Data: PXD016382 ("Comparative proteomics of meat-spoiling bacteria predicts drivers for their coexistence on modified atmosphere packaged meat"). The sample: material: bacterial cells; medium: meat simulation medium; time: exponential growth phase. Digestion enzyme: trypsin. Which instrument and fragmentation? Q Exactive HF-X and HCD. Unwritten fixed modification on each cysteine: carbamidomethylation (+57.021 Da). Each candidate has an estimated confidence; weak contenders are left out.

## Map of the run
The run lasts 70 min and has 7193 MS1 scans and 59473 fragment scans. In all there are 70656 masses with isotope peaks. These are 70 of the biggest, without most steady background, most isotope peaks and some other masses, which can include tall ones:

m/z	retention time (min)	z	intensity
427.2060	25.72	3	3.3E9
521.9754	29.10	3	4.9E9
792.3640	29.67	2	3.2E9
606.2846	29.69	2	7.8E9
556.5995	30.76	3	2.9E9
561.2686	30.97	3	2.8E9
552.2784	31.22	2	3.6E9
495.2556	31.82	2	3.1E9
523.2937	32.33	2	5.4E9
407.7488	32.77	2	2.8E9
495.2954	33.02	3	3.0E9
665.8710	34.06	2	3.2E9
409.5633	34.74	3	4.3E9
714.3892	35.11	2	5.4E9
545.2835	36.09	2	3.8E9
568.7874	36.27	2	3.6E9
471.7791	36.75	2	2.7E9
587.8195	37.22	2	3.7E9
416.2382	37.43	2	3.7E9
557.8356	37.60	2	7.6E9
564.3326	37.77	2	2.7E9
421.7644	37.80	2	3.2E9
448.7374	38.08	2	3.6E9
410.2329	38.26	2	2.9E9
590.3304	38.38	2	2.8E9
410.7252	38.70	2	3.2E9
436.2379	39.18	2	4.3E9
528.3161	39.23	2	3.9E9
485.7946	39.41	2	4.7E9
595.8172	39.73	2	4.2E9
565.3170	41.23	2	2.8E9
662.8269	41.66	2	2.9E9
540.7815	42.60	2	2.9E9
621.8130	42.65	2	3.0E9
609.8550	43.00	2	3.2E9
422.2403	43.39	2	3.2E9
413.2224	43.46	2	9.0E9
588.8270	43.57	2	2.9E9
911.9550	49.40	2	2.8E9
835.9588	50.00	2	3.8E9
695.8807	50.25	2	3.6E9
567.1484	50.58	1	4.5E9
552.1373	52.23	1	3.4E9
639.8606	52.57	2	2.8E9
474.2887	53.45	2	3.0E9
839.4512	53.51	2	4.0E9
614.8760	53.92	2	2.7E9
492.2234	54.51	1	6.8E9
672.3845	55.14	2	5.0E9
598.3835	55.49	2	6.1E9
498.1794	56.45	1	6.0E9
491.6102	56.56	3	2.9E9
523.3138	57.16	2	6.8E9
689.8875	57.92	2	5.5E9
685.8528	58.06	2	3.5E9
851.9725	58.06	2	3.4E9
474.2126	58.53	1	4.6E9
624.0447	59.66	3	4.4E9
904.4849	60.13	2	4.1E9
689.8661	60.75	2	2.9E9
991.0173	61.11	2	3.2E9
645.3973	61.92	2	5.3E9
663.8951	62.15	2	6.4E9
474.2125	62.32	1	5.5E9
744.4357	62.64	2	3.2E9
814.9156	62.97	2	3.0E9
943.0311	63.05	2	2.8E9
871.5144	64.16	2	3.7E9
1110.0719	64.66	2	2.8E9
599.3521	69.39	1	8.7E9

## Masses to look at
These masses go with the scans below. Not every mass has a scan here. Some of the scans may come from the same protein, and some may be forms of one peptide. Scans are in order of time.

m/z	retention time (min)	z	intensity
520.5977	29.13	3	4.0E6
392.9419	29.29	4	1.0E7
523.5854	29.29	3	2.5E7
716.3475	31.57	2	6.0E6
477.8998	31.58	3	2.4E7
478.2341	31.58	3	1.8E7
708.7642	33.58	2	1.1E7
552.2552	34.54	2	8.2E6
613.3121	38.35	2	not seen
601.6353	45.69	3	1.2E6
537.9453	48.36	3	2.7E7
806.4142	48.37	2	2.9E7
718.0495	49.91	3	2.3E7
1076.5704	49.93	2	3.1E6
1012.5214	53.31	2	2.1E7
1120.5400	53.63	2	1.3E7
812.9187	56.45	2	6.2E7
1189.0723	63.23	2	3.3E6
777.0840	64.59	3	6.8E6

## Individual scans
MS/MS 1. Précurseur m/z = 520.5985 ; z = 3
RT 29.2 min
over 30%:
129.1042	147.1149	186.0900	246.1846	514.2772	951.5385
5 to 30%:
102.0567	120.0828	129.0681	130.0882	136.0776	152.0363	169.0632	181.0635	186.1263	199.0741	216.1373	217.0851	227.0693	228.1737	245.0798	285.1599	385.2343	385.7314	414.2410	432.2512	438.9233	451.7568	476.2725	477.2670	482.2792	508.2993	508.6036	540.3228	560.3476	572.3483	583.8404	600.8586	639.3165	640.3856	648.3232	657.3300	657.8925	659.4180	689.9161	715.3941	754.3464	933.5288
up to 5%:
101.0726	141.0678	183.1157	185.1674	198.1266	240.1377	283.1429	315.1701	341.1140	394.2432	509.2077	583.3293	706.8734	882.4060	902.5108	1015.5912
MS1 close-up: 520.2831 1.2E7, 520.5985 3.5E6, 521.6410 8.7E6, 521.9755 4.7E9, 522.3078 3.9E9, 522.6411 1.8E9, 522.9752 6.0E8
Suggested sequence: KVESSYFEDKEAK
Posterior probability: 0.60
Not ruled out: another sequence or form (0.40)
Ion assignments: Imm-F = 120.08, y1-NH3 = 130.09, Imm-Y = 136.08, y1 = 147.11, b2 = 228.17

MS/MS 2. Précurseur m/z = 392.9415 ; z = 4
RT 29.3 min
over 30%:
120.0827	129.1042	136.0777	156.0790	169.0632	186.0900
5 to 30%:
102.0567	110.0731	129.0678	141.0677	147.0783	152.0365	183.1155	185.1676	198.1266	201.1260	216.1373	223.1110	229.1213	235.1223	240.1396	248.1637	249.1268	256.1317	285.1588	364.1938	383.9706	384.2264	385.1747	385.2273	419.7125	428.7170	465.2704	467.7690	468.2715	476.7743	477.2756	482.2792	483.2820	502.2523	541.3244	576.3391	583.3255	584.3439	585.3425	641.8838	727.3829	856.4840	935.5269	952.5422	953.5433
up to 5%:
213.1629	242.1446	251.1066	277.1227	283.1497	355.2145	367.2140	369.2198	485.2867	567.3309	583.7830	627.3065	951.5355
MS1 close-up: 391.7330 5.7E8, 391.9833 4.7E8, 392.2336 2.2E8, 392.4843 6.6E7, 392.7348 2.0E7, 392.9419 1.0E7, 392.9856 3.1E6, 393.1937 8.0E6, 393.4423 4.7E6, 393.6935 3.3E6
Suggested sequence: VESSYFEDKEAKH
Posterior probability: 0.99
Ion assignments: Imm-E = 102.06, Imm-H = 110.07, Imm-F = 120.08, Imm-Y = 136.08, y1 = 156.08, a2 = 201.13, b2 = 229.12, y3 = 355.21, y6 2+ = 364.19, b4-H2O = 385.17, y7-H2O 2+ = 419.71, y7 2+ = 428.72, y8 2+ = 502.25, y9 2+ = 583.78, y10 2+ = 627.31, y6 = 727.38
Probable second peptide in the scan: GQVLSKPGTITPHTK, charge 4, m/z 391.73; its peaks: b2 = 186.09, y2 = 248.16, b3 = 285.16, y3 = 385.23, y4 = 482.28, y5 = 583.33, y9 = 951.54

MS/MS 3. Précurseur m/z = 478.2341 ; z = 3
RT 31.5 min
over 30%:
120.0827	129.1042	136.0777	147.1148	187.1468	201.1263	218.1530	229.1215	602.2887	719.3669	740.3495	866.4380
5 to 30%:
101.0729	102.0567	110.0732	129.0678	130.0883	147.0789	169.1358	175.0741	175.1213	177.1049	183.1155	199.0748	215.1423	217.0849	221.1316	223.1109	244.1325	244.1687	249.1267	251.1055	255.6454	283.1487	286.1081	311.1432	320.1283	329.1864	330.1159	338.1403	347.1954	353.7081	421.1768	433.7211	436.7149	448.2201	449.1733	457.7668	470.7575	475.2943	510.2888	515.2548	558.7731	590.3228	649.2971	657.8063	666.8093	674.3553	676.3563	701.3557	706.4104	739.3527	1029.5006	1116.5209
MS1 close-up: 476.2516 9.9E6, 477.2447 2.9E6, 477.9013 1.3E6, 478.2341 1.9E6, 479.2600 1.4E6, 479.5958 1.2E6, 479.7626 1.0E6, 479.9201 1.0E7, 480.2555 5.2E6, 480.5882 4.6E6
Suggested sequence: VESSYFEDKEAK via the M+1 peak
Posterior probability: 0.99
Ion assignments: Imm-E = 102.06, Imm-F = 120.08, y1-H2O = 129.10, y1-NH3 = 130.09, Imm-Y = 136.08, int SS-CO = 147.08, y1 = 147.11, int SS = 175.07, int ES-H2O = 199.07, a2 = 201.13, int ES = 217.08, y2 = 218.15, int SY-CO = 223.11, b2 = 229.12, int DK = 244.13, int SY = 251.11, int YF-CO = 283.15, int YF = 311.14, int SSY-H2O = 320.13, y3-H2O = 329.19, int SSY = 338.14, y3 = 347.20, y7 2+ = 433.72, y4 = 475.29, y8 2+ = 515.25, y9 2+ = 558.77, y5 = 590.32, y10 2+ = 602.29, y11-H2O 2+ = 657.81, y11 2+ = 666.81, y6-H2O = 701.36, y6 = 719.37, y7 = 866.44, y8 = 1029.50

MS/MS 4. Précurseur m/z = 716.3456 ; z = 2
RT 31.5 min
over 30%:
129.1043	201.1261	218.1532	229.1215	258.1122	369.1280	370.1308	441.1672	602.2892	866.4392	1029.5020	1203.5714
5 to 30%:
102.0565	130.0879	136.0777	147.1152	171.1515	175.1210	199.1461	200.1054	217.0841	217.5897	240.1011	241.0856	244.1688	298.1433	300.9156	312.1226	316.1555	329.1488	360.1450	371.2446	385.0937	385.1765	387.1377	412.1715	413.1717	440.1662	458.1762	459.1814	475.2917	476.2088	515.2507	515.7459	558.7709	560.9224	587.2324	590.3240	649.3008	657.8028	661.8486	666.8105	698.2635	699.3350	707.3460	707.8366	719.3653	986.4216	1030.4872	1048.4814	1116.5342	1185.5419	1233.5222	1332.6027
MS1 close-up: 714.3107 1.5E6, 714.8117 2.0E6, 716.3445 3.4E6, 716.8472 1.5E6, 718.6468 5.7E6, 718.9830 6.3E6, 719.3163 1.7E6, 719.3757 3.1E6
Compared with scan 2, this peptide measures about 137.06 Da lighter. Shared peaks include that scan's b2. Shifted by that mass, divided by the ion's charge: that scan's y3 to 218.15 (y2 here), y6 to 590.32 (y5 here), y9 2+ to 515.25 (y8 2+ here), y10 2+ to 558.77 (y9 2+ here).
Suggested sequence: VESSYFEDKEAK
Posterior probability: 0.99
Ion assignments: Imm-E = 102.06, y1-H2O = 129.10, y1-NH3 = 130.09, Imm-Y = 136.08, y1 = 147.12, a2 = 201.13, int ES = 217.08, y2 = 218.15, b2 = 229.12, b3-H2O = 298.14, b3 = 316.16, b4-H2O = 385.18, y4 = 475.29, y8 2+ = 515.25, y9 2+ = 558.77, y5 = 590.32, y10 2+ = 602.29, y11-H2O 2+ = 657.80, y11 2+ = 666.81, prec-H2O 2+ = 707.35, prec-NH3 2+ = 707.84, y6 = 719.37, y7 = 866.44, y8 = 1029.50, y9 = 1116.53, y10 = 1203.57, y11 = 1332.60

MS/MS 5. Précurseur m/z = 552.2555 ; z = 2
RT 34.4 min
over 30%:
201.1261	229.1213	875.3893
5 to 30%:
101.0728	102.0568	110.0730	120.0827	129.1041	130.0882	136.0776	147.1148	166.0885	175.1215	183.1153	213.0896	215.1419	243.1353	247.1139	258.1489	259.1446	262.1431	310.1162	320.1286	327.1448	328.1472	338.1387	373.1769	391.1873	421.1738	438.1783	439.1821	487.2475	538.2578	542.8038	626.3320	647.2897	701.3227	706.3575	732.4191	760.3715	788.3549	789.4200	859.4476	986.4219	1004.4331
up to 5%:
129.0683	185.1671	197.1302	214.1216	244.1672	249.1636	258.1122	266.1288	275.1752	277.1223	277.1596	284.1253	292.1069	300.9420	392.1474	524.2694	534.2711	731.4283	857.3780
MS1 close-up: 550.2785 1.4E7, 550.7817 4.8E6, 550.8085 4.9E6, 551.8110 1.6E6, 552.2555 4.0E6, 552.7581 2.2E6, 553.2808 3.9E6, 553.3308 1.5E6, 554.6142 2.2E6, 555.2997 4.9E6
Compared with scan 4, the neutral mass is about 328.18 Da lighter. Recurring here: that scan's b2 and y1. Moved by the same mass: that scan's y5 to 262.14 (y2 here), y6 to 391.19 (y3 here), y7 to 538.26 (y4 here), y8 to 701.32 (y5 here), y9 to 788.35 (y6 here).
Suggested sequence: VESSYFEDK
Posterior probability: 0.99
Ion assignments: Imm-E = 102.06, Imm-F = 120.08, y1-H2O = 129.10, y1-NH3 = 130.09, Imm-Y = 136.08, y1 = 147.11, a2 = 201.13, b2 = 229.12, y2 = 262.14, int FE = 277.12, int SSY-H2O = 320.13, int SSY = 338.14, y3-H2O = 373.18, y3 = 391.19, int FED = 392.15, y4 = 538.26, y5 = 701.32, y6 = 788.35, y7-H2O = 857.38, y7 = 875.39, y8-H2O = 986.42, y8 = 1004.43

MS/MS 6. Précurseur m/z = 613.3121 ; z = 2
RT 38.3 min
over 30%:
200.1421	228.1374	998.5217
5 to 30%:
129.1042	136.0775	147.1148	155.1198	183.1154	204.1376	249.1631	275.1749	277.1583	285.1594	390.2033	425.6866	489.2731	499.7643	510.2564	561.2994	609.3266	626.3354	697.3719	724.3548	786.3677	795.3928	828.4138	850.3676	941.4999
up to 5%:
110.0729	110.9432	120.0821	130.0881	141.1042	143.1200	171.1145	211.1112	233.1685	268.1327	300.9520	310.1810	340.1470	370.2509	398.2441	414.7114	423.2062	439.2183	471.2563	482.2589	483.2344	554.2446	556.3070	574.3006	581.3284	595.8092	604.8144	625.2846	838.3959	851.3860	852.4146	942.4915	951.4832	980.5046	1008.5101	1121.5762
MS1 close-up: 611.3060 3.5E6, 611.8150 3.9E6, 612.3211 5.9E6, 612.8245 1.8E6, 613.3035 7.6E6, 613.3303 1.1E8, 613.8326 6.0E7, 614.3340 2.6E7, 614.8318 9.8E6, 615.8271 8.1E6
Suggested sequence: LFNHEFQYK
Posterior probability: 0.90
Ion assignments: Imm-H = 110.07, Imm-F = 120.08, y1-NH3 = 130.09, Imm-Y = 136.08, y1 = 147.11, a2 = 233.17, y2 = 310.18, y7 2+ = 483.23

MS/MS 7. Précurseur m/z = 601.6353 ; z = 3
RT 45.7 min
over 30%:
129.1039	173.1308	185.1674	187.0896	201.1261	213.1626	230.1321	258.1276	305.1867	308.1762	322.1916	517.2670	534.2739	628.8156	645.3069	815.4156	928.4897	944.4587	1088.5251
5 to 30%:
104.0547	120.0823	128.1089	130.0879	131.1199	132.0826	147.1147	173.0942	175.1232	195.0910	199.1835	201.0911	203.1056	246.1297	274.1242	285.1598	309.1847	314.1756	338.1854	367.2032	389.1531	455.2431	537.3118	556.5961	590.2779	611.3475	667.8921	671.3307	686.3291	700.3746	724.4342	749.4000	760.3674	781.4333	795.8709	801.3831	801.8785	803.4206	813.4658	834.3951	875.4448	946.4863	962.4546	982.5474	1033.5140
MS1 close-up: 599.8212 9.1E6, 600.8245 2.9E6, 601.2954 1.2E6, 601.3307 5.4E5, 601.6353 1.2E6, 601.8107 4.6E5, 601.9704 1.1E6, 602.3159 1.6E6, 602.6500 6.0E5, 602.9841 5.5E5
Suggested sequence: LVADLEEAQYHPDFR
Posterior probability: 0.90
Ion assignments: Imm-F = 120.08, y1 = 175.12, a2 = 185.17, b2 = 213.16, y2 = 322.19, y4 = 534.27, y5 = 671.33, y13 2+ = 795.87, y6 = 834.40, y7-H2O = 944.46, y7 = 962.45, y8 = 1033.51

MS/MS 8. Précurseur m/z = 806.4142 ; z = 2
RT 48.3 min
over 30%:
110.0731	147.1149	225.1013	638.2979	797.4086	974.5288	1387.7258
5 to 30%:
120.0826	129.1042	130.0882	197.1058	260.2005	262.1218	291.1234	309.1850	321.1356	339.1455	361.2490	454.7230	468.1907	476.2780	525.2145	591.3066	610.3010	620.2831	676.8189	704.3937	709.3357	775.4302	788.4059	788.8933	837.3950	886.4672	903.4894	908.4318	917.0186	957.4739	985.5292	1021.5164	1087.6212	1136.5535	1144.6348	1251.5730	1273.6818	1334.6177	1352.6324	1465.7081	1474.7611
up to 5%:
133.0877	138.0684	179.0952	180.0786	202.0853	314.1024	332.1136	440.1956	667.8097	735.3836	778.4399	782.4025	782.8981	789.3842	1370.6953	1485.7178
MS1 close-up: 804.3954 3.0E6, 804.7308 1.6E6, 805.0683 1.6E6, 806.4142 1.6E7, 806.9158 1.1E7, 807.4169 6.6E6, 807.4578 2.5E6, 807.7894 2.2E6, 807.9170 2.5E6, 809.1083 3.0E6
Suggested sequence: HSNEGIAQAIDDTLK
Posterior probability: 0.99
Ion assignments: Imm-H = 110.07, y1-H2O = 129.10, y1-NH3 = 130.09, y1 = 147.11, a2 = 197.11, int SN = 202.09, b2 = 225.10, y2 = 260.20, int DDT-H2O = 314.10, b3-H2O = 321.14, int DDT = 332.11, b3 = 339.15, y3 = 361.25, a4 = 440.20, b9 2+ = 454.72, b4 = 468.19, y4 = 476.28, b5 = 525.21, y5 = 591.31, a6 = 610.30, b6-H2O = 620.28, b6 = 638.30, b13-H2O 2+ = 667.81, b13 2+ = 676.82, y6 = 704.39, b7 = 709.34, y7 = 775.43, prec-H2O 2+ = 797.41, b8 = 837.40, y8-NH3 = 886.47, y8 = 903.49, b9 = 908.43, y9 = 974.53, b10 = 1021.52, y10 = 1087.62, b11 = 1136.55, y11 = 1144.63, b12 = 1251.57, y12 = 1273.68, b13-H2O = 1334.62, b13 = 1352.63, y13-NH3 = 1370.70, y13 = 1387.73, b14 = 1465.71, y14 = 1474.76

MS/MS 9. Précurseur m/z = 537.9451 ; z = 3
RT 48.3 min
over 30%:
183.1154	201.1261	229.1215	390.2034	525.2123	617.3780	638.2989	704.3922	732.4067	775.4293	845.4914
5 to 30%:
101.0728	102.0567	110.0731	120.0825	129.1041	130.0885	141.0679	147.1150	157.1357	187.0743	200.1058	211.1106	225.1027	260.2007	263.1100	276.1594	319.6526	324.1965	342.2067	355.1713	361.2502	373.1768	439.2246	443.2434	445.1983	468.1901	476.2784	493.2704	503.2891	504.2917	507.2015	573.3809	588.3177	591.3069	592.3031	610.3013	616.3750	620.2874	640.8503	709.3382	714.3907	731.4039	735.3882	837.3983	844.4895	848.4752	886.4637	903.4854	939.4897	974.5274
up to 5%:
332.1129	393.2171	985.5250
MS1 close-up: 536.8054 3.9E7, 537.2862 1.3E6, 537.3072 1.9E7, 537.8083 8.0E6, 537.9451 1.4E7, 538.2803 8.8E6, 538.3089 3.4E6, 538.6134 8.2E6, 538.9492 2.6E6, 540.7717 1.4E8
The same neutral mass as scan 8, at another charge and at about the same time. The peaks in common include that scan's y2, y3, y4, y5, y6, y7, y8 and y9.
Suggested sequence: HSNEGIAQAIDDTLK
Posterior probability: 0.99
Ion assignments: Imm-Q = 101.07, Imm-E = 102.06, Imm-H = 110.07, y1-H2O = 129.10, y1-NH3 = 130.09, y1 = 147.12, b2 = 225.10, y2 = 260.20, b5 2+ = 263.11, b6 2+ = 319.65, int DDT = 332.11, b7 2+ = 355.17, y3 = 361.25, y8-H2O 2+ = 443.24, int IDDT = 445.20, b4 = 468.19, y4 = 476.28, b5-H2O = 507.20, b5 = 525.21, y5 = 591.31, a6 = 610.30, b6-H2O = 620.29, b6 = 638.30, y6 = 704.39, b7 = 709.34, y7 = 775.43, b8 = 837.40, y8-NH3 = 886.46, y8 = 903.49, y9 = 974.53
Probable second peptide in the scan: EVLDLINEK, charge 2, m/z 536.80; its peaks: b2 = 229.12, y2 = 276.16, b3 = 342.21, y3 = 390.20, y4 = 503.29, y5 = 616.38, y6 = 731.40, y7 = 844.49

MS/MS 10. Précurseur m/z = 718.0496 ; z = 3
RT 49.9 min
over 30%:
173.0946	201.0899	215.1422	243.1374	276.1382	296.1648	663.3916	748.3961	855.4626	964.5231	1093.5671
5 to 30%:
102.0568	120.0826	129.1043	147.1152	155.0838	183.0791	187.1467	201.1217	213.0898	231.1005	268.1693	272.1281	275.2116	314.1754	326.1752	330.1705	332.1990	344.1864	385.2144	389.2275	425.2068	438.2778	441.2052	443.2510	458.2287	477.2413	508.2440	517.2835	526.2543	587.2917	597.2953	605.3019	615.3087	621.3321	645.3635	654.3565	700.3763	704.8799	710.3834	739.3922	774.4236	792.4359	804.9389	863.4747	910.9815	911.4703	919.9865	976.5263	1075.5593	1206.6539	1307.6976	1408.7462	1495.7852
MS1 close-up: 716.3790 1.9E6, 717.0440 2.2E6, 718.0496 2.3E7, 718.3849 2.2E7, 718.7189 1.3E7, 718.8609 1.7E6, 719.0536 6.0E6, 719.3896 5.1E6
Suggested sequence: EALETISTTLETAEPGAYKK
Posterior probability: 0.99
Ion assignments: a1 = 102.06, y1-H2O = 129.10, y1 = 147.12, int PG = 155.08, a2 = 173.09, b2-H2O = 183.08, int TI-CO = 187.15, b2 = 201.09, int ET-H2O = 213.09, int TI = 215.14, int ET = 231.10, int LE = 243.14, y2 = 275.21, b3-H2O = 296.16, b3 = 314.18, int LET-H2O = 326.18, y6 2+ = 332.20, int LET = 344.19, b4-H2O = 425.21, y3 = 438.28, int PGAYK = 517.28, b5-H2O = 526.25, y12 2+ = 654.36, y6 = 663.39, y13 2+ = 704.88, y14-H2O 2+ = 739.39, y14 2+ = 748.40, y7-H2O = 774.42, y7 = 792.44, y15 2+ = 804.94, y16 2+ = 855.46, y8 = 863.47, y17-H2O 2+ = 910.98, y17-NH3 2+ = 911.47, y17 2+ = 919.99, y9 = 964.52, y18 2+ = 976.53, y10-H2O = 1075.56, y10 = 1093.57, y11 = 1206.65, y12 = 1307.70, y13 = 1408.75, y14 = 1495.79

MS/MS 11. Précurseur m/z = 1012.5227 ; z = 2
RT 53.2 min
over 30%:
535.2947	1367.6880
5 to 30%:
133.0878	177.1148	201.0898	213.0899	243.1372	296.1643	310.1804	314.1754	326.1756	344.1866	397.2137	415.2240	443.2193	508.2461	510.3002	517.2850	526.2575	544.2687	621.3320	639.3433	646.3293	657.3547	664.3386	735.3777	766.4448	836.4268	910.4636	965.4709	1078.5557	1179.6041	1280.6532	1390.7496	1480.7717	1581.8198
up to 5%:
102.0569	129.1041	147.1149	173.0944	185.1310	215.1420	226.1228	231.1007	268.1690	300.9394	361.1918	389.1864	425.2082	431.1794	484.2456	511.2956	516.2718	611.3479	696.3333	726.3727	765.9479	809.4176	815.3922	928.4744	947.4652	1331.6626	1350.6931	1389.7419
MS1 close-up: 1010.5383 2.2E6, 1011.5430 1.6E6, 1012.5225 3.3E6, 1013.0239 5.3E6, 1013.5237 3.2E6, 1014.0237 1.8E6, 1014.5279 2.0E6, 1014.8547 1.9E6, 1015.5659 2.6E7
Compared with scan 10, this peptide measures about 128.10 Da lighter. Recurring here: that scan's b2, b3 and y1. Shifted by that mass: that scan's y3 to 310.18 (y2 here), y6 to 535.29 (y5 here), y7 to 664.34 (y6 here), y8 to 735.38 (y7 here), y9 to 836.43 (y8 here).
Suggested sequence: EALETISTTLETAEPGAYK
Posterior probability: 0.99
Ion assignments: a1 = 102.06, y1-H2O = 129.10, y1 = 147.11, a2 = 173.09, int AL = 185.13, b2 = 201.09, int ET-H2O = 213.09, int TI = 215.14, int PGA = 226.12, int ET = 231.10, int LE = 243.14, b3-H2O = 296.16, y2 = 310.18, b3 = 314.18, int LET-H2O = 326.18, int LET = 344.19, int PGAY = 389.19, a4 = 415.22, b4-H2O = 425.21, b4 = 443.22, a5 = 516.27, b5-H2O = 526.26, y5 = 535.29, b5 = 544.27, b6-H2O = 639.34, y6-H2O = 646.33, b6 = 657.35, y6 = 664.34, b7-H2O = 726.37, y7 = 735.38, y8 = 836.43, b9-H2O = 928.47, y9-H2O = 947.47, y9 = 965.47, y10 = 1078.56, y11 = 1179.60, y12 = 1280.65, y13 = 1367.69, y14 = 1480.77, y15 = 1581.82

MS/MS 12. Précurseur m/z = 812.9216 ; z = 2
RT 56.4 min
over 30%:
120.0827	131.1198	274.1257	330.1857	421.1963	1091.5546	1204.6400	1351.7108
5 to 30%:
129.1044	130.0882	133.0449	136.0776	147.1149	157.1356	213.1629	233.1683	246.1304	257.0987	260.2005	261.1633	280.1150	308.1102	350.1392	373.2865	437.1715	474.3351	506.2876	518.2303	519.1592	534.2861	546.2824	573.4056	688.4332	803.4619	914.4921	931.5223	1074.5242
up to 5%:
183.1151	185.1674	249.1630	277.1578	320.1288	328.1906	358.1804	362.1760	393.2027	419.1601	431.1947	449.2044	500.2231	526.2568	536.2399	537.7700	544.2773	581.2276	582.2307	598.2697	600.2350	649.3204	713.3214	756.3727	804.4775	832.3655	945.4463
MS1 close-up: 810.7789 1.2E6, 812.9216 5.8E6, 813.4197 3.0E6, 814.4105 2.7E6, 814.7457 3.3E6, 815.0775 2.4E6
Suggested sequence: LCFLCQDDVTLIK
Posterior probability: 0.99
Ion assignments: Imm-F = 120.08, y1-H2O = 129.10, y1-NH3 = 130.09, Imm-C(cam) = 133.04, y1 = 147.11, int FL-CO = 233.17, a2 = 246.13, y2 = 260.20, int FL = 261.16, b2 = 274.13, int CF-CO = 280.12, int CF = 308.11, y3 = 373.29, a3 = 393.20, b3 = 421.20, y4 = 474.34, a4 = 506.29, int CQDD = 519.16, b4 = 534.29, y9-NH3 2+ = 537.77, y9 2+ = 546.28, y5 = 573.41, int CFLC = 581.23, y6 = 688.43, y12 2+ = 756.37, y7 = 803.46, y8-NH3 = 914.49, y8 = 931.52, y9-NH3 = 1074.52, y9 = 1091.55, y10 = 1204.64, y11 = 1351.71

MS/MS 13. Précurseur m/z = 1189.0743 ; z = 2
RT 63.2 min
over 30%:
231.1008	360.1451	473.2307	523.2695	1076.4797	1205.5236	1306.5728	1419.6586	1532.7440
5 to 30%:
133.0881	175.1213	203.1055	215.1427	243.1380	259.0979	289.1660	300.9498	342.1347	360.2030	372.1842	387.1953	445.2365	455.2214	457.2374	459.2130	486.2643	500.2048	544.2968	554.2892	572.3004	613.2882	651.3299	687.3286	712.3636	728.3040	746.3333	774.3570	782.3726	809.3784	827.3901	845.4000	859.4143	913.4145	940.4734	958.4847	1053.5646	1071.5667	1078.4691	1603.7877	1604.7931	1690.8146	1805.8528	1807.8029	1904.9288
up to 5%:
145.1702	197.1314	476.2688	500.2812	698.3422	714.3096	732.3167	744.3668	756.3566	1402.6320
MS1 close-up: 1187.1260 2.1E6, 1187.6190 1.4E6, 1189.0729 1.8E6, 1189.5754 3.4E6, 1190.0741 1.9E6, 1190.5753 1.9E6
Suggested sequence: TEEIVDSALLTEYMMQYANR
Posterior probability: 0.99
Ion assignments: y1 = 175.12, int LT-H2O = 197.13, a2 = 203.11, int LT = 215.14, b2 = 231.10, int EI = 243.14, int EE = 259.10, y2 = 289.17, b3-H2O = 342.13, b3 = 360.15, y3 = 360.20, int EEI = 372.18, int DSAL = 387.20, a4 = 445.24, b4-H2O = 455.22, int EIVD = 457.24, b4 = 473.23, y4 = 523.27, b5-H2O = 554.29, b5 = 572.30, y5 = 651.33, b6 = 687.33, b7-H2O = 756.36, b7 = 774.36, y6 = 782.37, b8-H2O = 827.39, b8 = 845.40, y7 = 913.41, b9-H2O = 940.47, b9 = 958.48, b10-H2O = 1053.56, b10 = 1071.57, y8 = 1076.48, y9 = 1205.52, y10 = 1306.57, y11-NH3 = 1402.63, y11 = 1419.66, y12 = 1532.74, y13 = 1603.79, y13 13C = 1604.79, y14 = 1690.81, y15 = 1805.85, y16 = 1904.93

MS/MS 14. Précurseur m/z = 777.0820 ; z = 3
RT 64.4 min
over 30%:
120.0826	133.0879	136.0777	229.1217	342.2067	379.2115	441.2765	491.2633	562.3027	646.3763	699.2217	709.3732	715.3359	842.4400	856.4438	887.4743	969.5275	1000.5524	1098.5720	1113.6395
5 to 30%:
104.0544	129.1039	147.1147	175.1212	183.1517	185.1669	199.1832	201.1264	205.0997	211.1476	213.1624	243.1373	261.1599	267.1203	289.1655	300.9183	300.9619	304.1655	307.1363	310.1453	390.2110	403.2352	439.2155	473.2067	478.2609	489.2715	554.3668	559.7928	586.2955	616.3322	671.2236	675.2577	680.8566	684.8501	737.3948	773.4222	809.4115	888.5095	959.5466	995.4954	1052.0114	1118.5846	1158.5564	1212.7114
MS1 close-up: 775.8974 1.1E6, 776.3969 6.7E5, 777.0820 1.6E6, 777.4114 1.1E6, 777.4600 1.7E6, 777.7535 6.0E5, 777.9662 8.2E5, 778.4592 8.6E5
Suggested sequence: QHLPGLPPDYLELFFATTNR
Posterior probability: 0.99
Ion assignments: Imm-F = 120.08, Imm-Y = 136.08, y1 = 175.12, y2 = 289.17, int PPD = 310.15, b3 = 379.21, y3 = 390.21, int PPDY = 473.21, b9 2+ = 478.26, y4 = 491.26, b10 2+ = 559.79, y5 = 562.30, int PPDYL = 586.30, b11 2+ = 616.33, b6 = 646.38, b12 2+ = 680.86, y6 = 709.37, int PPDYLE = 715.34, b13 2+ = 737.39, y14 2+ = 842.44, y7 = 856.44, y8 = 969.53, y9 = 1098.57, b10 = 1118.58
Probable second peptide in the scan: DILVLLNQELVER, charge 2, m/z 777.46; its peaks: b2 = 229.12, y2 = 304.17, b3 = 342.21, y3 = 403.24, b4 = 441.28, y6 = 773.42, y7 = 887.47, y8 = 1000.55, y9 = 1113.64, y10 = 1212.71

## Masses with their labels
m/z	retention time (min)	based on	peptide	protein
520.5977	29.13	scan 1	KVESSYFEDKEAK (uncertain)	ezrA, if the peptide is right
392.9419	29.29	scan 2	VESSYFEDKEAKH	ezrA
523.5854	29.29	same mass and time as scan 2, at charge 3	VESSYFEDKEAKH	ezrA
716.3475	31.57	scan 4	VESSYFEDKEAK	ezrA
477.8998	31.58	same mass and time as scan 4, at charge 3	VESSYFEDKEAK	ezrA
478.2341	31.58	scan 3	VESSYFEDKEAK via the M+1 peak	ezrA
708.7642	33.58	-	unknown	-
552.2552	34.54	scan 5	VESSYFEDK	ezrA
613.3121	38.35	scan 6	LFNHEFQYK	ezrA
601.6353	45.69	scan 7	LVADLEEAQYHPDFR	menE
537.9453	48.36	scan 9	HSNEGIAQAIDDTLK	ezrA
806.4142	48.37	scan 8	HSNEGIAQAIDDTLK	ezrA
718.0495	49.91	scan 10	EALETISTTLETAEPGAYKK	ezrA
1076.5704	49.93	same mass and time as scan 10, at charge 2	EALETISTTLETAEPGAYKK	ezrA
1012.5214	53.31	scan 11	EALETISTTLETAEPGAYK	ezrA
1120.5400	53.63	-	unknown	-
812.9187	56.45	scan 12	LCFLCQDDVTLIK	ezrA
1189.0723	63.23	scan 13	TEEIVDSALLTEYMMQYANR	ezrA
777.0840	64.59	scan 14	QHLPGLPPDYLELFFATTNR	ezrA

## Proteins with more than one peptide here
- Scans 2, 3, 4, 5, 6, 8, 9, 10, 11, 12, 13 and 14: 10 peptides of Septation ring formation regulator EzrA (ezrA, A0A7Z8CXH2). These scans cover residues 438-457, 478-490, 493-512 and 515-571 of its 571 residues. Scan 1 may belong here too.